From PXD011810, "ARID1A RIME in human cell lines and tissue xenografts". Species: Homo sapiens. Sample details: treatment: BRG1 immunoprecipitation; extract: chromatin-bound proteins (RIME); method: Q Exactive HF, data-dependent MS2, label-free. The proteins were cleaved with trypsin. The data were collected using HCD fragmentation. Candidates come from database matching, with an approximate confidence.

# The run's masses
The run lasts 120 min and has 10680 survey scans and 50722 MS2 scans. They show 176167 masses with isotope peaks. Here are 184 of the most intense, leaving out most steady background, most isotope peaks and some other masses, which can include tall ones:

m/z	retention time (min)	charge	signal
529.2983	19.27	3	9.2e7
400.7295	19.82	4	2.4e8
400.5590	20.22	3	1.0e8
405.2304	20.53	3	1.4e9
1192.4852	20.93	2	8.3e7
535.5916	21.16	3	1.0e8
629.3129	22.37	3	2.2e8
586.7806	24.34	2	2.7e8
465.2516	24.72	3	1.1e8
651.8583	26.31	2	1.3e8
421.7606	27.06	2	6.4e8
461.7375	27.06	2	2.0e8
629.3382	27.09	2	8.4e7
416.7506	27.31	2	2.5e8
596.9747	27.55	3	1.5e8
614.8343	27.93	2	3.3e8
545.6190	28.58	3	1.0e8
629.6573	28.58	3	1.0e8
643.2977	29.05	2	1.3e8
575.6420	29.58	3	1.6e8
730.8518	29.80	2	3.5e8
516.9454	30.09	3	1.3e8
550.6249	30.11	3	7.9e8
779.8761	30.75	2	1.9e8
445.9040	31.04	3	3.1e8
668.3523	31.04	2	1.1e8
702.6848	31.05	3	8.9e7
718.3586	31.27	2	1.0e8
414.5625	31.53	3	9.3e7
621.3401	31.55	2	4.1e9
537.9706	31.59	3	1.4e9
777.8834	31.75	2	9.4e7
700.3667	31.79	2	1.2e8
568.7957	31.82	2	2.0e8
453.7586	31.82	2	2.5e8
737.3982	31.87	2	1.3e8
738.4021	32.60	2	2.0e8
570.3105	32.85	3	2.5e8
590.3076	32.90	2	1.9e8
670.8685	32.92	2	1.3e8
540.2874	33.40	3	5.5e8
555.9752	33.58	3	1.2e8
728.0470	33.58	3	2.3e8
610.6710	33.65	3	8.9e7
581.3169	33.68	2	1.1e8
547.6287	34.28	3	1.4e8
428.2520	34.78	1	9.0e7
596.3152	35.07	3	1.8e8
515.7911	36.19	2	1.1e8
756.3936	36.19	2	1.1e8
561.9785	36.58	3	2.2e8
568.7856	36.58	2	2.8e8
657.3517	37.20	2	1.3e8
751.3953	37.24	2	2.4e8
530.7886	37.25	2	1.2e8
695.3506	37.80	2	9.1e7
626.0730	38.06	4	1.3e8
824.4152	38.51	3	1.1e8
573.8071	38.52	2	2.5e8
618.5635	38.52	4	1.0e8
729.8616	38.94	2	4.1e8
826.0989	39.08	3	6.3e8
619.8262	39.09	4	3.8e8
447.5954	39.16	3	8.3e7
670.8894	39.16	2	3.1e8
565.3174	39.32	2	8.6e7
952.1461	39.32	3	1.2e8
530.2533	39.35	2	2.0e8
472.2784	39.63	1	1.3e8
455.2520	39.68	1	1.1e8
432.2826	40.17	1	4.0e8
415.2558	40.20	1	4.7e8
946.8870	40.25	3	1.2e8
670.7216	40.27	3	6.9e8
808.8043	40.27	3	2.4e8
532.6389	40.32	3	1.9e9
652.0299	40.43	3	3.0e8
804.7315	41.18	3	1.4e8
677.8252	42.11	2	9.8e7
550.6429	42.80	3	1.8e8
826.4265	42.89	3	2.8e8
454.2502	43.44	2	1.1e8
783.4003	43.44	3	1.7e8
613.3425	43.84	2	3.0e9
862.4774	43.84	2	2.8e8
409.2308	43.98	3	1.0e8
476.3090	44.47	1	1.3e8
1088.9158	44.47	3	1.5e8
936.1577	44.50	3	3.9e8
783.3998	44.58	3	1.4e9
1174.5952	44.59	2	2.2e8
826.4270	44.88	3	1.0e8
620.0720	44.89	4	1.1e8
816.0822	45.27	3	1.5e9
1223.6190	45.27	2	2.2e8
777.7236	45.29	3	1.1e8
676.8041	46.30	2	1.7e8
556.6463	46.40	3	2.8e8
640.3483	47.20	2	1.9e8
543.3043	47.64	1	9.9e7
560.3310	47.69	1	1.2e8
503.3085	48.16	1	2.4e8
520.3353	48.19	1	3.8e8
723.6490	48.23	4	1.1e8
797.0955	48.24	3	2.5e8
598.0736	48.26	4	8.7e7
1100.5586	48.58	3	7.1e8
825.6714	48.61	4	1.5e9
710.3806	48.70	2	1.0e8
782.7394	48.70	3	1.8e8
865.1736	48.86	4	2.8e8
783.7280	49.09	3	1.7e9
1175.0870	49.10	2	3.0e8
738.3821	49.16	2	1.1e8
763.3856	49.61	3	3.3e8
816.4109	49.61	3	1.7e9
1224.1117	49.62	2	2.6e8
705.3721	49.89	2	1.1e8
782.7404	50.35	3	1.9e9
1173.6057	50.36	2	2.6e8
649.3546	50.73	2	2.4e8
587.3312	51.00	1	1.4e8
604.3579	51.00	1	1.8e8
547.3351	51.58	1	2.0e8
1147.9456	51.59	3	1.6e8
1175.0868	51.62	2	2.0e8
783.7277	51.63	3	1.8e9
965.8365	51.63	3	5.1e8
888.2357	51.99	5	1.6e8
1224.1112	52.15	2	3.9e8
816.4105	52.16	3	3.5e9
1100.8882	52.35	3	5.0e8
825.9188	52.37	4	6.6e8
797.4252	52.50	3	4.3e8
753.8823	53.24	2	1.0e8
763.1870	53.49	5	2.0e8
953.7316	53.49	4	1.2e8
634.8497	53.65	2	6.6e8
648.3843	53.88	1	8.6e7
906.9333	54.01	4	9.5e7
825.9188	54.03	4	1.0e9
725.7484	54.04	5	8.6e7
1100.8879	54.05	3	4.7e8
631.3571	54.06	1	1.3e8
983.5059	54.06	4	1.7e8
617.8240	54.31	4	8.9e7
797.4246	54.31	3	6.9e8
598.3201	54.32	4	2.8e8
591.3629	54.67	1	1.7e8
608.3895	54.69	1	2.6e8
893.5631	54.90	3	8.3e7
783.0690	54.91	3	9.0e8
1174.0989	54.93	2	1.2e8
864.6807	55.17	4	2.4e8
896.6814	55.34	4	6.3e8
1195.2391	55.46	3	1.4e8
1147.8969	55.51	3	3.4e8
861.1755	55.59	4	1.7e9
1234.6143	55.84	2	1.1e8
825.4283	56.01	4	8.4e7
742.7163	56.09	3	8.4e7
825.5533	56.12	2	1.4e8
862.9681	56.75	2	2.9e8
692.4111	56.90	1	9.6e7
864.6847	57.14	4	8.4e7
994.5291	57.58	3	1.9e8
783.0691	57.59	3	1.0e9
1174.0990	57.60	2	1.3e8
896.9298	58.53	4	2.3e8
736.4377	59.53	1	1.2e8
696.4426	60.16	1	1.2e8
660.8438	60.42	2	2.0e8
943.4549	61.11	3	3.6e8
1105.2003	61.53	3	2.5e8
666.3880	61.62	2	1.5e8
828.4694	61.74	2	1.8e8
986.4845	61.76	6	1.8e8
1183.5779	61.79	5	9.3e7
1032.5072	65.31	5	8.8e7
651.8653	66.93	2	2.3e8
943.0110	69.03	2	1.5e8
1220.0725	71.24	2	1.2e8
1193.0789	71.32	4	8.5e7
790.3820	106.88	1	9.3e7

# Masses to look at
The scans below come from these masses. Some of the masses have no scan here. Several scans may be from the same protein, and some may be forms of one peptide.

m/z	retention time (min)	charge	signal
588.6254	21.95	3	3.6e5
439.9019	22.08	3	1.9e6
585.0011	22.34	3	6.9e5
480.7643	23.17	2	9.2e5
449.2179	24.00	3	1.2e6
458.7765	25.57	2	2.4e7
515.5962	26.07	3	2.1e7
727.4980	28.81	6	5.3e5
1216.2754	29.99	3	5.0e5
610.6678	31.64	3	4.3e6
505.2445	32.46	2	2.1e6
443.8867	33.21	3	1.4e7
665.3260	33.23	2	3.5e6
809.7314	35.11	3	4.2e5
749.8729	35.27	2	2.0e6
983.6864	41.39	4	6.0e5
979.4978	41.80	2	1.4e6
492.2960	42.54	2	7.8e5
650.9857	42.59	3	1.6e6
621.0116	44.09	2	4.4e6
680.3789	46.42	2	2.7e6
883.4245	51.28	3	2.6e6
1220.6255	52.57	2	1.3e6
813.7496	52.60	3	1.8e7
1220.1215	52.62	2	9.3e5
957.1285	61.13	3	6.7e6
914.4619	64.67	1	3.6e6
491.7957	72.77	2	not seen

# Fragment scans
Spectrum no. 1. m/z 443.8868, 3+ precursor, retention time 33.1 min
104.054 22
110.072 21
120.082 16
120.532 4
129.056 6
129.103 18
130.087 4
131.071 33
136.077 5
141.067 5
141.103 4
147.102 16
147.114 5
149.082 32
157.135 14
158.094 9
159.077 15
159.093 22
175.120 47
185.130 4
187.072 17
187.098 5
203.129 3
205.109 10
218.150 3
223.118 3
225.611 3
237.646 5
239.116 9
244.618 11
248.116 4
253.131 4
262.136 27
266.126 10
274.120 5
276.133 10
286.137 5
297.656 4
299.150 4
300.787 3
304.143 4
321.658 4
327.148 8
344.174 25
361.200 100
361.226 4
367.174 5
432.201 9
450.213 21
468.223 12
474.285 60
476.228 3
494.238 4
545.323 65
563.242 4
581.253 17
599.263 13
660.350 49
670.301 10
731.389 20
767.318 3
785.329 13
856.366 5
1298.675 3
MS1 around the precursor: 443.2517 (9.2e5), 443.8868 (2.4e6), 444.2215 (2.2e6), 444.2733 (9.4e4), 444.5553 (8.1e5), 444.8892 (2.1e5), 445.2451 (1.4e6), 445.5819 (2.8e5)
Matched peaks:
| m/z | ion |
|---|---|
| 175.120 | y(1) |
| 361.200 | y(2) |
| 474.285 | y(3) |
| 237.646 | y(3)++ |
| 545.323 | y(4) |
| 660.350 | y(5) |
| 731.389 | y(6) |
| 266.126 | b(3) |
| 367.174 | b(4) |
| 468.223 | b(5) |
| 599.263 | b(6) |
| 670.301 | b(7) |
| 785.329 | b(8) |
| 856.366 | b(9) |
| 158.094 | y(1)-NH3 |
| 344.174 | y(2)-NH3 |
| 248.116 | b(3)-H2O |
| 450.213 | b(5)-H2O |
| 225.611 | b(5)-H2O++ |
| 581.253 | b(6)-H2O |
| 767.318 | b(8)-H2O |
| 476.228 | b(10)-H2O++ |
| 157.135 | int. AL-CO |
| 159.077 | int. AD-CO |
| 185.130 | int. AL |
| 187.072 | int. AD |
| 239.116 | int. HT |
| 104.054 | Imm-M |
| 110.072 | Imm-H |
| 159.093 | Imm-W |
Proposed peptide: GAHTTMADALWR (prob. 0.99)
Source protein: Protein polybromo-1 (PBRM1, Q86U86)

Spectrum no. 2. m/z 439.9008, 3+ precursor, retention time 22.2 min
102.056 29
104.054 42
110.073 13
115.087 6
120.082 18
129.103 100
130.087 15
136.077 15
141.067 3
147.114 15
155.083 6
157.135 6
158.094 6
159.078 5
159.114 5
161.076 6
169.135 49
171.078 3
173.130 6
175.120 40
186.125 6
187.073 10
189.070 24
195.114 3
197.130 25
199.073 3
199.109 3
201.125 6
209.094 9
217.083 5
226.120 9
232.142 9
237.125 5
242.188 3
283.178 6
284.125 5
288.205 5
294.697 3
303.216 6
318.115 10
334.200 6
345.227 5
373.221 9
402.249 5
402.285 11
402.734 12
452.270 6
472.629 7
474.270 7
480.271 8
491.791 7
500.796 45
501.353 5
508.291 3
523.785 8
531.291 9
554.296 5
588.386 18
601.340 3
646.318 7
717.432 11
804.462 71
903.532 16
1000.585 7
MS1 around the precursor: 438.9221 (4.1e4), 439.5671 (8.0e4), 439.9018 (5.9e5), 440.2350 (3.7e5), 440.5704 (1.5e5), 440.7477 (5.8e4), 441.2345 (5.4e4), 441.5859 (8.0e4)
Matched peaks:
| m/z | ion |
|---|---|
| 175.120 | y(1) |
| 303.216 | y(2) |
| 402.285 | y(3) |
| 501.353 | y(4) |
| 588.386 | y(5) |
| 294.697 | y(5)++ |
| 717.432 | y(6) |
| 804.462 | y(7) |
| 402.734 | y(7)++ |
| 903.532 | y(8) |
| 452.270 | y(8)++ |
| 1000.585 | y(9) |
| 500.796 | y(9)++ |
| 334.200 | y(9)+++ |
| 189.070 | b(2) |
| 318.115 | b(3) |
| 158.094 | y(1)-NH3 |
| 491.791 | y(9)-H2O++ |
| 161.076 | a(2) |
| 159.078 | int. GE-CO |
| 169.135 | int. PV-CO |
| 187.073 | int. GE |
| 197.130 | int. PV |
| 199.073 | int. SE-H2O |
| 217.083 | int. SE |
| 284.125 | int. GEP |
| 102.056 | Imm-E |
| 104.054 | Imm-M |
Proposed peptide: MGEPVSESVVKR (prob. 0.99)
Source protein: Zinc finger transcription factor Trps1 (TRPS1, Q9UHF7)

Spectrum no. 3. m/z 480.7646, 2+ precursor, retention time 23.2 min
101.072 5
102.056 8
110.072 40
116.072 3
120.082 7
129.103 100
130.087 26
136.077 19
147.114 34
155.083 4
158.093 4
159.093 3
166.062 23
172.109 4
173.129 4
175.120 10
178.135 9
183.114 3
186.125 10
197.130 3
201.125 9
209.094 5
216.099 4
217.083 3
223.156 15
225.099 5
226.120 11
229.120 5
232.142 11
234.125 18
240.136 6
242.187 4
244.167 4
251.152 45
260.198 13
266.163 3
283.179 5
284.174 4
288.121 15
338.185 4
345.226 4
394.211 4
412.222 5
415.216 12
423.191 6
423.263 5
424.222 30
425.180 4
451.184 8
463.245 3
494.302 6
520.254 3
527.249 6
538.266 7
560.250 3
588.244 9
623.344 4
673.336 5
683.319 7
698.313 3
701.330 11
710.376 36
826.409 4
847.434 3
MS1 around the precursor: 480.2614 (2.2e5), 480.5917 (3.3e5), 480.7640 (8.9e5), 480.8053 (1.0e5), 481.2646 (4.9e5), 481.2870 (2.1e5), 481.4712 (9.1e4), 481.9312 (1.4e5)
Matched peaks:
| m/z | ion |
|---|---|
| 147.114 | y(1) |
| 260.198 | y(2) |
| 423.263 | y(3) |
| 494.302 | y(4) |
| 623.344 | y(5) |
| 710.376 | y(6) |
| 847.434 | y(7) |
| 424.222 | y(7)++ |
| 251.152 | b(2) |
| 338.185 | b(3) |
| 538.266 | b(5) |
| 701.330 | b(6) |
| 129.103 | y(1)-H2O |
| 130.087 | y(1)-NH3 |
| 242.187 | y(2)-H2O |
| 415.216 | y(7)-H2O++ |
| 520.254 | b(5)-H2O |
| 683.319 | b(6)-H2O |
| 223.156 | a(2) |
| 673.336 | a(6) |
| 217.083 | int. SE |
| 225.099 | int. HS |
| 288.121 | int. SEA |
| 425.180 | int. HSEA |
| 451.184 | int. SEAY |
| 102.056 | Imm-E |
| 110.072 | Imm-H |
| 136.077 | Imm-Y |
Proposed peptide: LHSEAYLK (prob. 0.99)
Source protein: Protein polybromo-1 (PBRM1, Q86U86)

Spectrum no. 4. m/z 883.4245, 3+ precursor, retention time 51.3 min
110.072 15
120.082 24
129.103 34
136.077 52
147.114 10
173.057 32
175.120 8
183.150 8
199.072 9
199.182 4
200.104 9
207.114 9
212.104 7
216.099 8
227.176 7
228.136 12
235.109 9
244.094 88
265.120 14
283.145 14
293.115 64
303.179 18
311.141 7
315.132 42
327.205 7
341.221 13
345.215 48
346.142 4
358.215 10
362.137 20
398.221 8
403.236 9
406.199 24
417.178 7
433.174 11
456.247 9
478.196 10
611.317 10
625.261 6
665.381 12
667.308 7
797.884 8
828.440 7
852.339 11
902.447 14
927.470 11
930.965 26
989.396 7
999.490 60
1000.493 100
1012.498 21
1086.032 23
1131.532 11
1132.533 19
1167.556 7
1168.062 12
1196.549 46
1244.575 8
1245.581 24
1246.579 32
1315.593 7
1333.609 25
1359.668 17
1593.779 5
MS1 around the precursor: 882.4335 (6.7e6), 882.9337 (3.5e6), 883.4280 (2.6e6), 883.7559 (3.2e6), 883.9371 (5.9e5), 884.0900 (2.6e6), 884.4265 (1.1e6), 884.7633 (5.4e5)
Matched peaks:
| m/z | ion |
|---|---|
| 147.114 | y(1) |
| 345.215 | y(3) |
| 611.317 | y(5) |
| 1196.549 | y(10) |
| 1333.609 | y(11) |
| 667.308 | y(11)++ |
| 902.447 | y(15)++ |
| 930.965 | y(16)++ |
| 1012.498 | y(17)++ |
| 1086.032 | y(18)++ |
| 1167.556 | y(19)++ |
| 173.057 | b(2) |
| 244.094 | b(3) |
| 315.132 | b(4) |
| 478.196 | b(5) |
| 625.261 | b(6) |
| 129.103 | y(1)-H2O |
| 327.205 | y(3)-H2O |
| 456.247 | y(4)-H2O |
| 1315.593 | y(11)-H2O |
| 216.099 | a(3) |
| 200.104 | int. GAA |
| 207.114 | int. AY-CO |
| 235.109 | int. AY |
| 283.145 | int. YF-CO |
| 311.141 | int. YF |
| 358.215 | int. PIF |
| 398.221 | int. FIH |
| 110.072 | Imm-H |
| 120.082 | Imm-F |
| 136.077 | Imm-Y |
| 1168.062 | y(19)++ 13C |
Proposed peptide: DGAAYFYGPIFIHPEETEHEPTK (prob. 0.99)
Source protein: Protein polybromo-1 (PBRM1, Q86U86)

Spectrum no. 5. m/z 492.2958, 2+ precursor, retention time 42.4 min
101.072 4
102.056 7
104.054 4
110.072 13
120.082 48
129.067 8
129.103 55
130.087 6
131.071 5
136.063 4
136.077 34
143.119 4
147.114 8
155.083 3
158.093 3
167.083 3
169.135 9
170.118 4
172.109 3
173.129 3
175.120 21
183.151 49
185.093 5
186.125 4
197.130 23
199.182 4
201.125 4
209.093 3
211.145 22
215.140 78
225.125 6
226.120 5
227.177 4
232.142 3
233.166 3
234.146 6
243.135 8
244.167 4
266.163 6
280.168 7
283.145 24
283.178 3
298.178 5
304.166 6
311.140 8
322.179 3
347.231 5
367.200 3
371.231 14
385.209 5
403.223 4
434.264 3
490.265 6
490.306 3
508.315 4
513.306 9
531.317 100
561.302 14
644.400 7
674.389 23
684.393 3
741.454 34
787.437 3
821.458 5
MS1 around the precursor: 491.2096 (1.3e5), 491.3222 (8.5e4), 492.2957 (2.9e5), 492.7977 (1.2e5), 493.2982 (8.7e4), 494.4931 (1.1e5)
Matched peaks:
| m/z | ion |
|---|---|
| 147.114 | y(1) |
| 234.146 | y(2) |
| 347.231 | y(3) |
| 434.264 | y(4) |
| 531.317 | y(5) |
| 266.163 | y(5)++ |
| 644.400 | y(6) |
| 741.454 | y(7) |
| 371.231 | y(7)++ |
| 243.135 | b(2) |
| 129.103 | y(1)-H2O |
| 130.087 | y(1)-NH3 |
| 513.306 | y(5)-H2O |
| 225.125 | b(2)-H2O |
| 322.179 | b(3)-H2O |
| 102.056 | a(1) |
| 215.140 | a(2) |
| 280.168 | int. LPS-H2O |
| 298.178 | int. LPS |
| 385.209 | int. PSLS |
| 508.315 | int. PLPSL |
Proposed peptide: EIPLPSLSK (prob. 0.99)
Source protein: Zinc finger transcription factor Trps1 (TRPS1, Q9UHF7)

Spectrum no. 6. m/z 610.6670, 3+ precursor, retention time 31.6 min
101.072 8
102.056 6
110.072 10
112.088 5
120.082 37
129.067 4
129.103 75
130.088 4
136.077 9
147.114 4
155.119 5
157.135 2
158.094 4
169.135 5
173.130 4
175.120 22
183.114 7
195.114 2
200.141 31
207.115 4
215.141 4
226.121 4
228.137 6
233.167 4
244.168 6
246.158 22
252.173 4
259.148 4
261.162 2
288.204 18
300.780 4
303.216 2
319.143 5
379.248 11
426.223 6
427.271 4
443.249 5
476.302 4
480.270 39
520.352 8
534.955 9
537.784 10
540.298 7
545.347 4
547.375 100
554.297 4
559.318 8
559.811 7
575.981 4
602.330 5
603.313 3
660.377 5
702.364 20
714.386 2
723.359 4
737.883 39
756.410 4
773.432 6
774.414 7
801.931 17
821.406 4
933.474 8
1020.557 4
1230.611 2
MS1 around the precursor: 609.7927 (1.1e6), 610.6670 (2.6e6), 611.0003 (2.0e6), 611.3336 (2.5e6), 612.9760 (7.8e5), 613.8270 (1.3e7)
Matched peaks:
| m/z | ion |
|---|---|
| 175.120 | y(1) |
| 246.158 | y(2) |
| 603.313 | y(5) |
| 480.270 | y(8)++ |
| 537.784 | y(9)++ |
| 702.364 | y(12)++ |
| 737.883 | y(13)++ |
| 801.931 | y(14)++ |
| 534.955 | y(14)+++ |
| 228.137 | b(2) |
| 427.271 | b(4) |
| 158.094 | y(1)-NH3 |
| 200.141 | a(2) |
| 102.056 | Imm-E |
| 112.088 | Imm-R-NH3 |
Proposed peptide: NLKASLEN(deam)SLREVEAR (prob. 0.99)
Source protein: Keratin, type I cytoskeletal 18 (KRT18, P05783) (or a close relative)

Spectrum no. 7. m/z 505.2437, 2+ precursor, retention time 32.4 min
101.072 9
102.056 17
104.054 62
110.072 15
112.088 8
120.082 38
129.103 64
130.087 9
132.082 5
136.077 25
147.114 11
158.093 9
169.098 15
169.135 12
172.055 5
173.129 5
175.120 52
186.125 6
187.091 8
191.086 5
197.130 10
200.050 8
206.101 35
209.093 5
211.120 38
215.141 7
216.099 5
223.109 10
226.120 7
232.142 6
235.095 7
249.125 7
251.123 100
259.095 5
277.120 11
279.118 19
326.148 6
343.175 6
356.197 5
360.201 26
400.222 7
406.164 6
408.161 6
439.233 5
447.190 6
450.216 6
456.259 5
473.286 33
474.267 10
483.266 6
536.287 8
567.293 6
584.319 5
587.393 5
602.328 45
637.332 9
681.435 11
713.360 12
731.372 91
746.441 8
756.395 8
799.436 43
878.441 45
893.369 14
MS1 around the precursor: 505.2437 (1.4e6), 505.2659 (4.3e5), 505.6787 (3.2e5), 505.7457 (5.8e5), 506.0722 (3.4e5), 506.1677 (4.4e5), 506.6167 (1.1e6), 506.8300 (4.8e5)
Matched peaks:
| m/z | ion |
|---|---|
| 175.120 | y(1) |
| 360.201 | y(3) |
| 473.286 | y(4) |
| 602.328 | y(5) |
| 731.372 | y(6) |
| 878.441 | y(7) |
| 279.118 | b(2) |
| 408.161 | b(3) |
| 158.093 | y(1)-NH3 |
| 343.175 | y(3)-NH3 |
| 456.259 | y(4)-NH3 |
| 584.319 | y(5)-H2O |
| 713.360 | y(6)-H2O |
| 251.123 | a(2) |
| 249.125 | int. FE-CO |
| 259.095 | int. EE |
| 277.120 | int. FE |
| 406.164 | int. FEE |
| 101.072 | Imm-Q |
| 102.056 | Imm-E |
| 104.054 | Imm-M |
| 112.088 | Imm-R-NH3 |
| 120.082 | Imm-F |
Proposed peptide: MFEELGQR (prob. 0.99)
Source protein: Heat shock protein 105 kDa (HSPH1, Q92598)

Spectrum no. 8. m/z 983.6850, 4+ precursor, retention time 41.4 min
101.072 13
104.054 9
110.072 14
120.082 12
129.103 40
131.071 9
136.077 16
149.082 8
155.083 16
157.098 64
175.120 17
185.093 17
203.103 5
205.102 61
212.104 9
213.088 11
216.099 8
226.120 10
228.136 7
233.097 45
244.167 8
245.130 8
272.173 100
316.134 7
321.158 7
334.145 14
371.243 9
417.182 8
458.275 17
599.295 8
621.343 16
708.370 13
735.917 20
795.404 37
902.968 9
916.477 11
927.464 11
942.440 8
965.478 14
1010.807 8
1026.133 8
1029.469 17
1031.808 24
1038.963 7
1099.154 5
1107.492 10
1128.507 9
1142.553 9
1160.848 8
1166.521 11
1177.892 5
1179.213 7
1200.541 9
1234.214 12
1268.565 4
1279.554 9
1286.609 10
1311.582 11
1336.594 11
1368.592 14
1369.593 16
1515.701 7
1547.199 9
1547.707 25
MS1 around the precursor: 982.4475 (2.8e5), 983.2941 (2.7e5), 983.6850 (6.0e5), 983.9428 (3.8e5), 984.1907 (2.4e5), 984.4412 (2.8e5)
Matched peaks:
| m/z | ion |
|---|---|
| 175.120 | y(1) |
| 272.173 | y(2) |
| 371.243 | y(3) |
| 458.275 | y(4) |
| 621.343 | y(5) |
| 708.370 | y(6) |
| 795.404 | y(7) |
| 942.440 | y(8) |
| 1029.469 | y(9) |
| 1142.553 | y(10) |
| 1286.609 | y(12) |
| 1038.963 | y(19)++ |
| 1107.492 | y(20)++ |
| 1311.582 | y(24)++ |
| 1368.592 | y(25)++ |
| 1547.199 | y(28)++ |
| 1031.808 | y(28)+++ |
| 1099.154 | y(30)+++ |
| 233.097 | b(2) |
| 334.145 | b(3) |
| 965.478 | y(9)-CH4SO |
| 1336.594 | y(25)-CH4SO++ |
| 316.134 | b(3)-H2O |
| 417.182 | b(4)-H2O |
| 205.102 | a(2) |
| 185.093 | int. DP-CO |
| 203.103 | int. TT |
| 213.088 | int. DP |
| 216.099 | int. TN |
| 228.136 | int. LN |
| 245.130 | int. PF |
| 104.054 | Imm-M |
| 110.072 | Imm-H |
| 120.082 | Imm-F |
| 136.077 | Imm-Y |
| 1547.707 | y(28)++ 13C |
Proposed peptide: TMTTNSSDPFLNSGTYHSRDESTDSGLSM(ox)SSYSVPR via the M+1 peak (prob. 0.55) or TMTTN(deam)SSDPFLNSGTYHSRDESTDSGLSM(ox)SSYSVPR (prob. 0.20) or TMTTNSSDPFLN(deam)SGTYHSRDESTDSGLSM(ox)SSYSVPR (prob. 0.10) or something unlisted (prob. 0.15)
Source protein: Transcriptional coactivator YAP1 (YAP1, P46937)

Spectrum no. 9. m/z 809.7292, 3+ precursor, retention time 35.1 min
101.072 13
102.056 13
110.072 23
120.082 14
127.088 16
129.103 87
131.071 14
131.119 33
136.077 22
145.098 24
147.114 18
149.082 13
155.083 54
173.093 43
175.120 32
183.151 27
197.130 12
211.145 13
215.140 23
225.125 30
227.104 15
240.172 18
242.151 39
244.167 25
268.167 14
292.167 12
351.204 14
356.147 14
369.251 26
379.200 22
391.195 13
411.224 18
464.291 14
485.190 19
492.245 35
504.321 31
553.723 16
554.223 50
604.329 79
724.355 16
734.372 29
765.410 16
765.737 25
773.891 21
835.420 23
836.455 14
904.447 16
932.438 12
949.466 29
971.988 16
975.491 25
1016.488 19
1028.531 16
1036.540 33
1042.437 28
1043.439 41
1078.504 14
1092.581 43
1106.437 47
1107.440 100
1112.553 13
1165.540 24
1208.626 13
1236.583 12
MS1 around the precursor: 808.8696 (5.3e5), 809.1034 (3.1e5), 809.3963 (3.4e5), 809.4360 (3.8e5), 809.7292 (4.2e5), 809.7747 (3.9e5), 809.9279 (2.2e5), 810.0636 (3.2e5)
Matched peaks:
| m/z | ion |
|---|---|
| 175.120 | y(1) |
| 391.195 | y(3) |
| 492.245 | y(4) |
| 734.372 | y(6) |
| 835.420 | y(7) |
| 949.466 | y(8) |
| 1078.504 | y(9) |
| 1165.540 | y(10) |
| 1236.583 | y(11) |
| 292.167 | b(2) |
| 504.321 | b(4) |
| 932.438 | y(8)-NH3 |
| 102.056 | Imm-E |
| 136.077 | Imm-Y |
Proposed peptide: YKLVPEEETTASENTEITSER via the M+1 peak (prob. 0.99)
Source protein: Remodeling and spacing factor 1 (RSF1, Q96T23)

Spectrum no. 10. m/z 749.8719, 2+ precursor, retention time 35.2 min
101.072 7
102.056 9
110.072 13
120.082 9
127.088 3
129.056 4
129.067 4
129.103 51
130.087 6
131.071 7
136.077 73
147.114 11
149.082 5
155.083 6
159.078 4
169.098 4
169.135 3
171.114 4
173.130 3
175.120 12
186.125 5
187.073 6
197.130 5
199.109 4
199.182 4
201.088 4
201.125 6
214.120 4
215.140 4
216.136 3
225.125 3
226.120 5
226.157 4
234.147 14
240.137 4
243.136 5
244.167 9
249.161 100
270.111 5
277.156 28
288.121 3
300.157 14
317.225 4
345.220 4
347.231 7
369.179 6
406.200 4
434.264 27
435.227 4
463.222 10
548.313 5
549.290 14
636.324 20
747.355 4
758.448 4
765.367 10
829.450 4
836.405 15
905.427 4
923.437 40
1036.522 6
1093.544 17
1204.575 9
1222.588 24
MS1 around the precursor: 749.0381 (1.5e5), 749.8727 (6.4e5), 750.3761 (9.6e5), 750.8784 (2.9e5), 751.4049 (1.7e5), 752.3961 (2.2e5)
Matched peaks:
| m/z | ion |
|---|---|
| 147.114 | y(1) |
| 234.147 | y(2) |
| 347.231 | y(3) |
| 434.264 | y(4) |
| 549.290 | y(5) |
| 636.324 | y(6) |
| 765.367 | y(7) |
| 836.405 | y(8) |
| 923.437 | y(9) |
| 1036.522 | y(10) |
| 1093.544 | y(11) |
| 1222.588 | y(12) |
| 277.156 | b(2) |
| 406.200 | b(3) |
| 463.222 | b(4) |
| 129.103 | y(1)-H2O |
| 130.087 | y(1)-NH3 |
| 216.136 | y(2)-H2O |
| 747.355 | y(7)-H2O |
| 905.427 | y(9)-H2O |
| 1204.575 | y(12)-H2O |
| 249.161 | a(2) |
| 435.227 | a(4) |
| 159.078 | int. SA |
| 171.114 | int. GL |
| 173.130 | int. LS-CO |
| 187.073 | int. EG |
| 201.088 | int. AE |
| 201.125 | int. LS |
| 215.140 | int. IE-CO |
| 225.125 | int. IE-H2O |
| 243.136 | int. IE |
| 270.111 | int. SAE-H2O |
| 288.121 | int. SAE |
| 300.157 | int. IEG |
| 102.056 | Imm-E |
| 136.077 | Imm-Y |
Proposed peptide: YIEGLSAESN(deam)SISK (prob. 0.98)
Source protein: Protein polybromo-1 (PBRM1, Q86U86)

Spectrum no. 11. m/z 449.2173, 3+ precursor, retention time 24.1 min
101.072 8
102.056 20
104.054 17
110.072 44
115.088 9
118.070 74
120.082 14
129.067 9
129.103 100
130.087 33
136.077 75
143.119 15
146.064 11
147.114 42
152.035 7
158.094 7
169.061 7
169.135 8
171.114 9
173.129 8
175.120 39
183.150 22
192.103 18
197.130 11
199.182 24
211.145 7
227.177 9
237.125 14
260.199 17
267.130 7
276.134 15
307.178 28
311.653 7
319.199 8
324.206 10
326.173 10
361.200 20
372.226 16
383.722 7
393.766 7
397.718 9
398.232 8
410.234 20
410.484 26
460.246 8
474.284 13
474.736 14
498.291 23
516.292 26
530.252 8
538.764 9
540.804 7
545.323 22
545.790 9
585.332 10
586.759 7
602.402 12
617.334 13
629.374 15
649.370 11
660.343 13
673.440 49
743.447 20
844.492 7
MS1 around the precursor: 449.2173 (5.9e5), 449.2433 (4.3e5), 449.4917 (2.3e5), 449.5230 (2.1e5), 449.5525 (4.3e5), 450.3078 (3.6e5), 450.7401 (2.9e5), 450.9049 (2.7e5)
Against scan 1, this peptide measures about 15.99 Da heavier. The peaks in common include scan 1's y(1), y(2), y(3), y(4) and y(5).
Matched peaks:
| m/z | ion |
|---|---|
| 175.120 | y(1) |
| 361.200 | y(2) |
| 474.284 | y(3) |
| 545.323 | y(4) |
| 660.343 | y(5) |
| 129.067 | b(2) |
| 158.094 | y(1)-NH3 |
| 101.072 | a(2) |
| 104.054 | Imm-M |
| 110.072 | Imm-H |
Proposed peptide: GAHTTM(ox)ADALWR (prob. 0.99)
Source protein: Protein polybromo-1 (PBRM1, Q86U86)

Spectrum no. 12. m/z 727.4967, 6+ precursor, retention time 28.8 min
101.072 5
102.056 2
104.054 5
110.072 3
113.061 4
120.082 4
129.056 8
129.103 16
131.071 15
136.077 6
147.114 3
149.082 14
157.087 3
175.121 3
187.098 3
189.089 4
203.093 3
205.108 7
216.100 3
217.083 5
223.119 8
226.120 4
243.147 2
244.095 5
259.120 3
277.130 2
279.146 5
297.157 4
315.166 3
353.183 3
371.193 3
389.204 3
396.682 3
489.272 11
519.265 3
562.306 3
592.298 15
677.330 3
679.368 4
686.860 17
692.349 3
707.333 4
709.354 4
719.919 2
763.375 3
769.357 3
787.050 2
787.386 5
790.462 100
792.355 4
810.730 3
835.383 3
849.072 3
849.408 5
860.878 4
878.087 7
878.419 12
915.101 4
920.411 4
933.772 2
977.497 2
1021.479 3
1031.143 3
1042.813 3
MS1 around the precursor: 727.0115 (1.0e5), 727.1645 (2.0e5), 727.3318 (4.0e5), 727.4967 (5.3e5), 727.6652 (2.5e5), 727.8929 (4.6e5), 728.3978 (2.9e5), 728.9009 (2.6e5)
Matched peaks:
| m/z | ion |
|---|---|
| 147.114 | y(1) |
| 592.298 | y(6) |
| 707.333 | y(7) |
| 835.383 | y(8) |
| 763.375 | y(20)+++ |
| 787.050 | y(21)+++ |
| 810.730 | y(22)+++ |
| 849.072 | y(23)+++ |
| 878.087 | y(24)+++ |
| 243.147 | b(2) |
| 519.265 | b(4) |
| 677.330 | b(6) |
| 792.355 | b(7) |
| 396.682 | b(7)++ |
| 920.411 | b(8) |
| 129.103 | y(1)-H2O |
| 226.120 | b(2)-NH3 |
| 101.072 | Imm-Q |
| 102.056 | Imm-E |
| 104.054 | Imm-M |
| 110.072 | Imm-H |
| 120.082 | Imm-F |
| 787.386 | y(21)+++ 13C |
| 849.408 | y(23)+++ 13C |
| 878.419 | y(24)+++ 13C |
Proposed peptide: NKEFSADQMSENTDQSDAAELNHKEEHSLHVQDPSSSSK via the M+3 peak (prob. 0.45) or NKEFSADQMSEN(deam)TDQSDAAELNHKEEHSLHVQDPSSSSK via the M+2 peak (prob. 0.20) or NKEFSADQMSENTDQSDAAELN(deam)HKEEHSLHVQDPSSSSK via the M+2 peak (prob. 0.20) or something unlisted (prob. 0.15)
Source protein: Zinc finger transcription factor Trps1 (TRPS1, Q9UHF7)

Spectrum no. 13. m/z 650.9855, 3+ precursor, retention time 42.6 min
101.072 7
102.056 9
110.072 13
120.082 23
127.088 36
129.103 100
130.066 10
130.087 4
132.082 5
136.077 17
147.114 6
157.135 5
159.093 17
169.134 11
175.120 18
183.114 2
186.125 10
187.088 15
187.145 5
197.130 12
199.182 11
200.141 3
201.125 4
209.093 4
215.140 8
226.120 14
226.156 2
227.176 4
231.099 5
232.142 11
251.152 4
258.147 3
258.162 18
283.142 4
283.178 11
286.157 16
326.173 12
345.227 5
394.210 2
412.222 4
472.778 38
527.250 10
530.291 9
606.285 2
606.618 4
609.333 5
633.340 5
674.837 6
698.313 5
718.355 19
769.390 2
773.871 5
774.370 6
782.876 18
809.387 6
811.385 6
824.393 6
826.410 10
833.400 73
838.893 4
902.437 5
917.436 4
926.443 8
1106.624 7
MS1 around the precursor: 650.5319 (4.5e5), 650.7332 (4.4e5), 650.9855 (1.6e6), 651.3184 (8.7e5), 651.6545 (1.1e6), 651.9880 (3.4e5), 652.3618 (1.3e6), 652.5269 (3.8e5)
Matched peaks:
| m/z | ion |
|---|---|
| 175.120 | y(1) |
| 472.778 | y(7)++ |
| 530.291 | y(8)++ |
| 674.837 | y(11)++ |
| 718.355 | y(12)++ |
| 782.876 | y(13)++ |
| 833.400 | y(14)++ |
| 926.443 | y(15)++ |
| 286.157 | b(2) |
| 773.871 | y(13)-H2O++ |
| 774.370 | y(13)-NH3++ |
| 824.393 | y(14)-H2O++ |
| 917.436 | y(15)-H2O++ |
| 258.162 | a(2) |
| 102.056 | Imm-E |
| 159.093 | Imm-W |
Proposed peptide: VWTESSSDDLRNVTWR (prob. 0.99)
Source protein: Zinc finger transcription factor Trps1 (TRPS1, Q9UHF7)

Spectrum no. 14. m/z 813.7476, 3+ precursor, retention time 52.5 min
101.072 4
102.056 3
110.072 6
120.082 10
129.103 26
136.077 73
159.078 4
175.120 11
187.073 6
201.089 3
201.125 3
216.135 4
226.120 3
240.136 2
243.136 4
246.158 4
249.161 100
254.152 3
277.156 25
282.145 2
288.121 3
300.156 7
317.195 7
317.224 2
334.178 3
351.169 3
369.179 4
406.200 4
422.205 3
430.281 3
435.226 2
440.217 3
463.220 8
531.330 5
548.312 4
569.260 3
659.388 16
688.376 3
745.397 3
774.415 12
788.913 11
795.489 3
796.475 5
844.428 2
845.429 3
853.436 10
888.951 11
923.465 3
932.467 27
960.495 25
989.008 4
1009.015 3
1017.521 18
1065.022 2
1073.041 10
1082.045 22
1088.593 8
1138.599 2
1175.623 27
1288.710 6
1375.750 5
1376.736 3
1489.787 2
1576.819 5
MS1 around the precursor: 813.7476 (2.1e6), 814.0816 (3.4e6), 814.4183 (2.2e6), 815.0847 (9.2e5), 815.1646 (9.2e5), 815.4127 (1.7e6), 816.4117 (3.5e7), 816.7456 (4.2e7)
Compared with scan 10, the neutral mass is about 940.49 Da heavier. The peaks in common include that scan's b(2), b(3) and b(4). Shifted by that mass: scan 10's y(5) to 1489.787 (y(13) here), y(6) to 1576.819 (y(14) here).
Matched peaks:
| m/z | ion |
|---|---|
| 175.120 | y(1) |
| 246.158 | y(2) |
| 317.195 | y(3) |
| 430.281 | y(4) |
| 531.330 | y(5) |
| 659.388 | y(6) |
| 774.415 | y(7) |
| 960.495 | y(8) |
| 1088.593 | y(9) |
| 1175.623 | y(10) |
| 1288.710 | y(11) |
| 1375.750 | y(12) |
| 688.376 | y(12)++ |
| 1489.787 | y(13) |
| 745.397 | y(13)++ |
| 1576.819 | y(14) |
| 788.913 | y(14)++ |
| 853.436 | y(15)++ |
| 888.951 | y(16)++ |
| 932.467 | y(17)++ |
| 989.008 | y(18)++ |
| 1017.521 | y(19)++ |
| 1082.045 | y(20)++ |
| 277.156 | b(2) |
| 406.200 | b(3) |
| 463.220 | b(4) |
| 844.428 | y(15)-H2O++ |
| 923.465 | y(17)-H2O++ |
| 1009.015 | y(19)-NH3++ |
| 1073.041 | y(20)-H2O++ |
| 249.161 | a(2) |
| 435.226 | a(4) |
| 159.078 | int. SA |
| 187.073 | int. EG |
| 201.089 | int. AE |
| 201.125 | int. LS |
| 216.135 | int. SK |
| 243.136 | int. IE |
| 282.145 | int. IEG-H2O |
| 288.121 | int. SAE |
| 300.156 | int. IEG |
| 101.072 | Imm-Q |
| 102.056 | Imm-E |
| 136.077 | Imm-Y |
Proposed peptide: YIEGLSAESNSISKWDQTLAAR (prob. 0.99)
Source protein: Protein polybromo-1 (PBRM1, Q86U86)

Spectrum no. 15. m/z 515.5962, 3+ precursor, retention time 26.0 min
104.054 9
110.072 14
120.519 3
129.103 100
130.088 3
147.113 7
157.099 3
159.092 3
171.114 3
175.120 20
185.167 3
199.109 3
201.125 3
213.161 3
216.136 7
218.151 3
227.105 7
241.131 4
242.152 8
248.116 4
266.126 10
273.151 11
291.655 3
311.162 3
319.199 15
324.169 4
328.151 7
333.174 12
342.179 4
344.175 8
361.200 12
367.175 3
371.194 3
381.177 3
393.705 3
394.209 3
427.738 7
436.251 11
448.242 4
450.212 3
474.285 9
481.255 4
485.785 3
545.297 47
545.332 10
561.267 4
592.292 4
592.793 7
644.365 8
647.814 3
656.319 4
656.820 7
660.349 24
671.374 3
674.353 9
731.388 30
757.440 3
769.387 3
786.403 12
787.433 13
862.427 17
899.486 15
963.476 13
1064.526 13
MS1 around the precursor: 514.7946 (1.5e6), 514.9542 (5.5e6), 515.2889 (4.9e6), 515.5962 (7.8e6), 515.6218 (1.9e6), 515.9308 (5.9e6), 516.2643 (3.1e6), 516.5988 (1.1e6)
Compared with scan 1, this peptide measures about 215.13 Da heavier. Recurring here: scan 1's y(1), y(2), y(3), y(5) and y(6). Shifted by that mass: scan 1's b(3) to 481.255 (b(5) here).
Matched peaks:
| m/z | ion |
|---|---|
| 175.120 | y(1) |
| 361.200 | y(2) |
| 474.285 | y(3) |
| 660.349 | y(5) |
| 731.388 | y(6) |
| 862.427 | y(7) |
| 963.476 | y(8) |
| 1064.526 | y(9) |
| 216.136 | b(2) |
| 481.255 | b(5) |
| 241.131 | b(5)++ |
| 291.655 | b(6)++ |
| 342.179 | b(7)++ |
| 592.793 | b(12)++ |
| 344.175 | y(2)-NH3 |
| 592.292 | y(10)-H2O++ |
| 656.319 | y(12)-H2O++ |
| 199.109 | b(2)-NH3 |
| 333.174 | b(7)-H2O++ |
| 266.126 | int. GAH |
| 367.175 | int. GAHT |
| 371.194 | int. ADAL |
| 104.054 | Imm-M |
| 110.072 | Imm-H |
| 159.092 | Imm-W |
Proposed peptide: SKGAHTTMADALWR (prob. 0.99)
Source protein: Protein polybromo-1 (PBRM1, Q86U86)
Probable co-eluting peptide: KGKELDDLVPETAK (3+), giving y(1) 147.113, y(2) 218.151, y(3) 319.199, y(4) 448.242, y(5) 545.297, y(6) 644.365, b(6) 671.374, b(7) 786.403, b(8) 899.486

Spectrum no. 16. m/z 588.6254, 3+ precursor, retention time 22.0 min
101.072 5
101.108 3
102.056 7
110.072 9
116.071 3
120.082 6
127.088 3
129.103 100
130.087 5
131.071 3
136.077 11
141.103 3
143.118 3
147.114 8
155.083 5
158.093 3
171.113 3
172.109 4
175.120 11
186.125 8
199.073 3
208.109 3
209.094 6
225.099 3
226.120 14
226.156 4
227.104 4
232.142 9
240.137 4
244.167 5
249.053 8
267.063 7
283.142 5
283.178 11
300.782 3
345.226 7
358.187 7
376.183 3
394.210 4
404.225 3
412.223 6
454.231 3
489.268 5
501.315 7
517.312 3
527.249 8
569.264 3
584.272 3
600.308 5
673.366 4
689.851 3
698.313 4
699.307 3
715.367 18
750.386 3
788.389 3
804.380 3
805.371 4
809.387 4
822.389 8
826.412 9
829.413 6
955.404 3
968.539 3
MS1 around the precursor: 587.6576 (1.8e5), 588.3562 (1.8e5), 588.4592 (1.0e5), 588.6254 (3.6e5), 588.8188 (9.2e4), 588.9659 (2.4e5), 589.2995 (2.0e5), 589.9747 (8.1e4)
Matched peaks:
| m/z | ion |
|---|---|
| 147.114 | y(1) |
| 376.183 | y(3) |
| 489.268 | y(4) |
| 715.367 | y(6) |
| 358.187 | y(6)++ |
| 829.413 | y(7) |
| 822.389 | b(9) |
| 809.387 | b(16)++ |
| 129.103 | y(1)-H2O |
| 130.087 | y(1)-NH3 |
| 600.308 | y(5)-H2O |
| 804.380 | b(9)-H2O |
| 805.371 | b(9)-NH3 |
| 101.072 | a(1) |
| 454.231 | int. LNPE |
| 569.264 | int. PELND |
| 101.108 | Imm-K |
| 102.056 | Imm-E |
| 110.072 | Imm-H |
Proposed peptide: QHGAVQSGGLNPELNDK (prob. 0.90)
Source protein: Zinc finger transcription factor Trps1 (TRPS1, Q9UHF7)

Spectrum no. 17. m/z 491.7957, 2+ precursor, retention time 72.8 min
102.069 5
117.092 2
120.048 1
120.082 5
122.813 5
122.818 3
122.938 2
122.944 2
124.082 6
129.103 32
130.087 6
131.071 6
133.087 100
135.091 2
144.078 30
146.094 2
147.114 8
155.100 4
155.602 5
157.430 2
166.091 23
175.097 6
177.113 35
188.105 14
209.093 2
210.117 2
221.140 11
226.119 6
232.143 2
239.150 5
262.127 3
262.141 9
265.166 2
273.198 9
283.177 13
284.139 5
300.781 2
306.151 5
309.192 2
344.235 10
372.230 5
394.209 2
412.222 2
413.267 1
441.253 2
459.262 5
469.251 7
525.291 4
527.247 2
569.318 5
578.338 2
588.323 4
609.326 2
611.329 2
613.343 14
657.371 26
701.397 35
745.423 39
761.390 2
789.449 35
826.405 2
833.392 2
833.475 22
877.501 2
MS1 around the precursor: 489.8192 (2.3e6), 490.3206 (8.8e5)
Matched peaks: none
Proposed peptide: unidentified

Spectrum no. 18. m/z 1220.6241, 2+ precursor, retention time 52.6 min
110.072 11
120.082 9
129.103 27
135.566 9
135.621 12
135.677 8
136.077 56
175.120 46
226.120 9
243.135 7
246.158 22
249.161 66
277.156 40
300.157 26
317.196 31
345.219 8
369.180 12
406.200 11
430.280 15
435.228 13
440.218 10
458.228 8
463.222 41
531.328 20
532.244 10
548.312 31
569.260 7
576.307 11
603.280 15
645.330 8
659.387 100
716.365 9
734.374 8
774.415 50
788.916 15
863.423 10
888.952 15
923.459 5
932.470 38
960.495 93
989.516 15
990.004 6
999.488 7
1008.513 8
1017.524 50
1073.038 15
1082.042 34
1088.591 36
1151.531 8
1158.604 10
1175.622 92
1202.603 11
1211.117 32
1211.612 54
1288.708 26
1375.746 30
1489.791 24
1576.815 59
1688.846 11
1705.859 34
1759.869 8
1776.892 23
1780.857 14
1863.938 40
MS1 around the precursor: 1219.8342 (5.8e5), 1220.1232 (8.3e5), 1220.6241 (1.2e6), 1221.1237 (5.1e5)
Matched peaks:
| m/z | ion |
|---|---|
| 175.120 | y(1) |
| 246.158 | y(2) |
| 317.196 | y(3) |
| 430.280 | y(4) |
| 531.328 | y(5) |
| 659.387 | y(6) |
| 774.415 | y(7) |
| 960.495 | y(8) |
| 1088.591 | y(9) |
| 1175.622 | y(10) |
| 1288.708 | y(11) |
| 1375.746 | y(12) |
| 1489.791 | y(13) |
| 1576.815 | y(14) |
| 788.916 | y(14)++ |
| 1705.859 | y(15) |
| 1776.892 | y(16) |
| 888.952 | y(16)++ |
| 1863.938 | y(17) |
| 932.470 | y(17)++ |
| 1017.524 | y(19)++ |
| 1082.042 | y(20)++ |
| 277.156 | b(2) |
| 406.200 | b(3) |
| 463.222 | b(4) |
| 576.307 | b(5) |
| 734.374 | b(7) |
| 863.423 | b(8) |
| 1151.531 | b(11) |
| 1780.857 | b(16) |
| 1158.604 | y(10)-NH3 |
| 1688.846 | y(15)-NH3 |
| 1759.869 | y(16)-NH3 |
| 923.459 | y(17)-H2O++ |
| 1008.513 | y(19)-H2O++ |
| 1073.038 | y(20)-H2O++ |
| 645.330 | b(6)-H2O |
| 716.365 | b(7)-H2O |
| 249.161 | a(2) |
| 435.228 | a(4) |
| 548.312 | a(5) |
| 1211.117 | precursor-H2O++ |
| 1211.612 | precursor-NH3++ |
| 243.135 | int. IE |
| 300.157 | int. IEG |
| 458.228 | int. DQTL |
| 136.077 | Imm-Y |
Proposed peptide: YIEGLSAESNSISKWDQTLAAR via the M+1 peak (prob. 0.99)
Source protein: Protein polybromo-1 (PBRM1, Q86U86)

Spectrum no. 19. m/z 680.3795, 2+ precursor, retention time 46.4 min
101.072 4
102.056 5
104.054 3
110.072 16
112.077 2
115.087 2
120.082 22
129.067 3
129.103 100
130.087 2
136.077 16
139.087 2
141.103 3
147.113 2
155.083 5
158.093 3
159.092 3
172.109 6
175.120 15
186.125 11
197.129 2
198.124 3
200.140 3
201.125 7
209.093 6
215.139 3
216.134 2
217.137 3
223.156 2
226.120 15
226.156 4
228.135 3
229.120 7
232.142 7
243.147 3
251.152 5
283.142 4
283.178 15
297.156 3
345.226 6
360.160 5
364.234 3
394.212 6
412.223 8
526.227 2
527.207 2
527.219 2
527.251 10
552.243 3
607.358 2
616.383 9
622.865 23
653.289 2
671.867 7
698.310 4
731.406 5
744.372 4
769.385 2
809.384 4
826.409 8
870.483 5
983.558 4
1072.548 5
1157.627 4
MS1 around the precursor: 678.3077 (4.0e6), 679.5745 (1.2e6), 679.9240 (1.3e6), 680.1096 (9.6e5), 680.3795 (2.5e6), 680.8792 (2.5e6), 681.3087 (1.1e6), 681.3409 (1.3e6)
Matched peaks:
| m/z | ion |
|---|---|
| 175.120 | y(1) |
| 616.383 | y(5) |
| 731.406 | y(6) |
| 622.865 | y(10)++ |
| 229.120 | b(2) |
| 360.160 | b(3) |
| 744.372 | b(6) |
| 1072.548 | b(9) |
| 158.093 | y(1)-NH3 |
| 870.483 | y(7)-NH3 |
| 983.558 | y(8)-NH3 |
| 201.125 | a(2) |
| 671.867 | precursor-NH3++ |
| 104.054 | Imm-M |
Proposed peptide: DLMLRDTLNIR (prob. 0.99)
Source protein: Protein polybromo-1 (PBRM1, Q86U86)

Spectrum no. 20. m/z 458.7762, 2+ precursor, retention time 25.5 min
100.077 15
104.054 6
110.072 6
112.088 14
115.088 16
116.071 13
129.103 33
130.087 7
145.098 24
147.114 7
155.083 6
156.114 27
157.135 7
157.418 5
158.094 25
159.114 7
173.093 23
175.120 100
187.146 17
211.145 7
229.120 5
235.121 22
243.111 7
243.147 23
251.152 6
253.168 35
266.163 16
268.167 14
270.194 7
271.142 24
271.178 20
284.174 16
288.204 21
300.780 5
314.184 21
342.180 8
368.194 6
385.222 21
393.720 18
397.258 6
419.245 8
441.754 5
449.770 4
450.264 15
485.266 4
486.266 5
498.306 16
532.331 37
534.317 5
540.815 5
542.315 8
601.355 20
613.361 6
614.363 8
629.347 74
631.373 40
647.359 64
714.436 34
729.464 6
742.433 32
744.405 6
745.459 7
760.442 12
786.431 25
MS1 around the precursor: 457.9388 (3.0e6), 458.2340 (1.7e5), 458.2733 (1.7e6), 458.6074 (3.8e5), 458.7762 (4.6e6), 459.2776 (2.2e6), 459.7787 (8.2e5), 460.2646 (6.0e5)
Matched peaks:
| m/z | ion |
|---|---|
| 175.120 | y(1) |
| 288.204 | y(2) |
| 419.245 | y(3) |
| 532.331 | y(4) |
| 647.359 | y(5) |
| 270.194 | b(2) |
| 385.222 | b(3) |
| 498.306 | b(4) |
| 629.347 | b(5) |
| 742.433 | b(6) |
| 158.094 | y(1)-NH3 |
| 271.178 | y(2)-NH3 |
| 786.431 | y(6)-NH3 |
| 393.720 | y(6)-NH3++ |
| 253.168 | b(2)-NH3 |
| 368.194 | b(3)-NH3 |
| 601.355 | a(5) |
| 714.436 | a(6) |
| 449.770 | precursor-H2O++ |
| 450.264 | precursor-NH3++ |
| 229.120 | int. DL |
| 104.054 | Imm-M |
| 112.088 | Imm-R-NH3 |
Proposed peptide: LRDLMLR (prob. 0.99)
Source protein: Protein polybromo-1 (PBRM1, Q86U86)

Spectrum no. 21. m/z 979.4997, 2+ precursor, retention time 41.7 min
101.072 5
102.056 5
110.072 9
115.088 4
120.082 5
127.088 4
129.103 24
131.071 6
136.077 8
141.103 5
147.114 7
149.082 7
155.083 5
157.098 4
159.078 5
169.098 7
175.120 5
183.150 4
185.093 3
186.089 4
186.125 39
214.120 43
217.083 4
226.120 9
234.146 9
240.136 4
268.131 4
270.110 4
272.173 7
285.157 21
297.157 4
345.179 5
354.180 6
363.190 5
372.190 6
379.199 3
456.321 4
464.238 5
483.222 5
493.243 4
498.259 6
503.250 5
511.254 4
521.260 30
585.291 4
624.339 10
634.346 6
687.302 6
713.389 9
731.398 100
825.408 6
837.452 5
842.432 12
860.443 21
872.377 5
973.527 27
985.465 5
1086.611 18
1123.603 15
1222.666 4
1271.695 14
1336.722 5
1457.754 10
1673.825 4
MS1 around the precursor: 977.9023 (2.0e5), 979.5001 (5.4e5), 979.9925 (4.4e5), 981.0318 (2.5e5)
Matched peaks:
| m/z | ion |
|---|---|
| 147.114 | y(1) |
| 234.146 | y(2) |
| 363.190 | y(3) |
| 464.238 | y(4) |
| 521.260 | y(5) |
| 634.346 | y(6) |
| 731.398 | y(7) |
| 860.443 | y(8) |
| 973.527 | y(9) |
| 1086.611 | y(10) |
| 1271.695 | y(12) |
| 1457.754 | y(14) |
| 1673.825 | y(16) |
| 214.120 | b(2) |
| 285.157 | b(3) |
| 372.190 | b(4) |
| 687.302 | b(7) |
| 872.377 | b(9) |
| 985.465 | b(10) |
| 129.103 | y(1)-H2O |
| 345.179 | y(3)-H2O |
| 503.250 | y(5)-H2O |
| 713.389 | y(7)-H2O |
| 842.432 | y(8)-H2O |
| 268.131 | b(3)-NH3 |
| 354.180 | b(4)-H2O |
| 483.222 | b(5)-H2O |
| 186.125 | a(2) |
| 159.078 | int. AS |
| 186.089 | int. GQ |
| 217.083 | int. SE |
| 498.259 | int. PIGTE |
| 585.291 | int. PIGTES |
| 101.072 | Imm-Q |
| 102.056 | Imm-E |
Proposed peptide: NVASEGEGQILEPIGTESK (prob. 0.99)
Source protein: Zinc finger transcription factor Trps1 (TRPS1, Q9UHF7)

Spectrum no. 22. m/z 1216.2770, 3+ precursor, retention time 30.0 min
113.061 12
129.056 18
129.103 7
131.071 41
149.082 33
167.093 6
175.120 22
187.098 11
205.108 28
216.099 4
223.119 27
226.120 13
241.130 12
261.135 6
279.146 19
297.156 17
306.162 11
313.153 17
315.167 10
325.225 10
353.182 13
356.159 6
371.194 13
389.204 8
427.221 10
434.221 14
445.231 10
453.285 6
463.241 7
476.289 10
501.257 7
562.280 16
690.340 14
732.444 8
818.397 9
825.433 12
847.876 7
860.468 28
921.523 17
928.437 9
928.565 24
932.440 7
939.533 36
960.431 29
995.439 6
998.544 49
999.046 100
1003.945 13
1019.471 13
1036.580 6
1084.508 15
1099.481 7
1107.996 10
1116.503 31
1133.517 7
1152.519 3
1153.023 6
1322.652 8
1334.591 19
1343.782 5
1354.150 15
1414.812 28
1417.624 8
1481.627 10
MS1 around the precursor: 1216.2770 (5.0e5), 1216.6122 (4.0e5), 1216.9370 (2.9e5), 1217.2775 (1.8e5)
Matched peaks:
| m/z | ion |
|---|---|
| 175.120 | y(1) |
| 306.162 | y(2) |
| 434.221 | y(3) |
| 562.280 | y(4) |
| 690.340 | y(5) |
| 818.397 | y(6) |
| 932.440 | y(7) |
| 1019.471 | y(8) |
| 1133.517 | y(9) |
| 1334.591 | y(12) |
| 1481.627 | y(13) |
| 847.876 | y(16)++ |
| 960.431 | y(18)++ |
| 1003.945 | y(19)++ |
| 1116.503 | y(21)++ |
| 1354.150 | y(26)++ |
| 939.533 | b(9) |
| 1036.580 | b(10) |
| 1343.782 | b(13) |
| 1414.812 | b(14) |
| 1417.624 | y(13)-CH4SO |
| 928.437 | y(18)-CH4SO++ |
| 995.439 | y(19)-NH3++ |
| 1084.508 | y(21)-CH4SO++ |
| 1107.996 | y(21)-NH3++ |
| 921.523 | b(9)-H2O |
| 297.156 | int. APQ |
| 313.153 | int. PQS |
| 325.225 | int. PVK |
| 453.285 | int. PVKQ |
| 476.289 | int. PPPLA |
Proposed peptide: ISQSAPVKQPPPLAPQSPQGGVM(ox)GGSNSNQQQQMR via the M+1 peak (prob. 0.99)
Source protein: Transcriptional coactivator YAP1 (YAP1, P46937)

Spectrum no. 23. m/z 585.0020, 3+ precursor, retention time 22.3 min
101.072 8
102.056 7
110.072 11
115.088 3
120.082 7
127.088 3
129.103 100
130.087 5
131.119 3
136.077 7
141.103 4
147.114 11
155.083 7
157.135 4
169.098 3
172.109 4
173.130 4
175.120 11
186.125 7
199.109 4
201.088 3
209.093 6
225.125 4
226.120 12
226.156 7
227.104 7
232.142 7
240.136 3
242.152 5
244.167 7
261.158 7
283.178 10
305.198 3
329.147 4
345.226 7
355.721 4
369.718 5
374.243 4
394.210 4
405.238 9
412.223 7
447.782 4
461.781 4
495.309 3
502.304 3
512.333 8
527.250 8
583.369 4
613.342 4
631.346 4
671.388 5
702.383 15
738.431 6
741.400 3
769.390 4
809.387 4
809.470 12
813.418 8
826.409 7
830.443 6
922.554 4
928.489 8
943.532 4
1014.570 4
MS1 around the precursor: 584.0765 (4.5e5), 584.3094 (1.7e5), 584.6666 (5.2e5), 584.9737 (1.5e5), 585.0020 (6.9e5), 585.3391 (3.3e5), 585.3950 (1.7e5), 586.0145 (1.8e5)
Matched peaks:
| m/z | ion |
|---|---|
| 147.114 | y(1) |
| 261.158 | y(2) |
| 374.243 | y(3) |
| 502.304 | y(4) |
| 631.346 | y(5) |
| 702.383 | y(6) |
| 830.443 | y(7) |
| 943.532 | y(8) |
| 1014.570 | y(9) |
| 512.333 | b(4) |
| 305.198 | b(5)++ |
| 738.431 | b(6) |
| 369.718 | b(6)++ |
| 809.470 | b(7) |
| 405.238 | b(7)++ |
| 922.554 | b(8) |
| 461.781 | b(8)++ |
| 129.103 | y(1)-H2O |
| 130.087 | y(1)-NH3 |
| 813.418 | y(7)-NH3 |
| 495.309 | b(4)-NH3 |
| 329.147 | int. QAE |
| 101.072 | Imm-Q |
| 102.056 | Imm-E |
Proposed peptide: KRLNPEALQAEQLNK via the M+1 peak (prob. 0.99)
Source protein: Zinc finger transcription factor Trps1 (TRPS1, Q9UHF7)

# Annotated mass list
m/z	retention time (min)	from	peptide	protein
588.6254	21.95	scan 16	QHGAVQSGGLNPELNDK	TRPS1
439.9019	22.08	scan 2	MGEPVSESVVKR	TRPS1
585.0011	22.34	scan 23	KRLNPEALQAEQLNK via the M+1 peak	TRPS1
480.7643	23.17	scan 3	LHSEAYLK	PBRM1
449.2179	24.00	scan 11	GAHTTM(ox)ADALWR	PBRM1
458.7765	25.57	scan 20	LRDLMLR	PBRM1
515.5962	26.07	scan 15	SKGAHTTMADALWR	PBRM1
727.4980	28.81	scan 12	NKEFSADQMSENTDQSDAAELNHKEEHSLHVQDPSSSSK via the M+3 peak (uncertain)	TRPS1
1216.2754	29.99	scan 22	ISQSAPVKQPPPLAPQSPQGGVM(ox)GGSNSNQQQQMR via the M+1 peak	YAP1
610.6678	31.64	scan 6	NLKASLEN(deam)SLREVEAR	KRT18 (or a close relative)
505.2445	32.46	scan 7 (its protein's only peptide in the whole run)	MFEELGQR	HSPH1 (rests on one peptide)
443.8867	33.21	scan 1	GAHTTMADALWR	PBRM1
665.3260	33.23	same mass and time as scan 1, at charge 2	GAHTTMADALWR	PBRM1
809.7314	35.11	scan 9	YKLVPEEETTASENTEITSER via the M+1 peak	RSF1
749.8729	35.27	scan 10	YIEGLSAESN(deam)SISK	PBRM1
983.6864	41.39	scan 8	TMTTNSSDPFLNSGTYHSRDESTDSGLSM(ox)SSYSVPR via the M+1 peak (modification uncertain)	YAP1
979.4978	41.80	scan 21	NVASEGEGQILEPIGTESK	TRPS1
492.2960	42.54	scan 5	EIPLPSLSK	TRPS1
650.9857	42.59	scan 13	VWTESSSDDLRNVTWR	TRPS1
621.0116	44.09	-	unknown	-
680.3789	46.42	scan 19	DLMLRDTLNIR	PBRM1
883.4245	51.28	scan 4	DGAAYFYGPIFIHPEETEHEPTK	PBRM1
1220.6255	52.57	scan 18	YIEGLSAESNSISKWDQTLAAR via the M+1 peak	PBRM1
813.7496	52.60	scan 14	YIEGLSAESNSISKWDQTLAAR	PBRM1
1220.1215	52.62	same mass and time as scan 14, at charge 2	YIEGLSAESNSISKWDQTLAAR	PBRM1
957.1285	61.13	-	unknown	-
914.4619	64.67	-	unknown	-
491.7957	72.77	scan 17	unknown	-

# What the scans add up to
- Scans 1, 3, 4, 10, 11, 14, 15, 18, 19 and 20: 8 peptides of Protein polybromo-1 (PBRM1, Q86U86). These scans cover residues 1186-1208, 1605-1634 and 1655-1681 of its 1689 residues.
- Scans 2, 5, 12, 13, 16, 21 and 23: 7 peptides of Zinc finger transcription factor Trps1 (TRPS1, Q9UHF7). These scans cover residues 11-29, 34-72, 458-474, 756-767, 780-795, 951-965 and 995-1003 of its 1281 residues.
- Scans 8 and 22: 2 peptides of Transcriptional coactivator YAP1 (YAP1, P46937). These scans cover residues 273-307 and 376-411 of its 504 residues.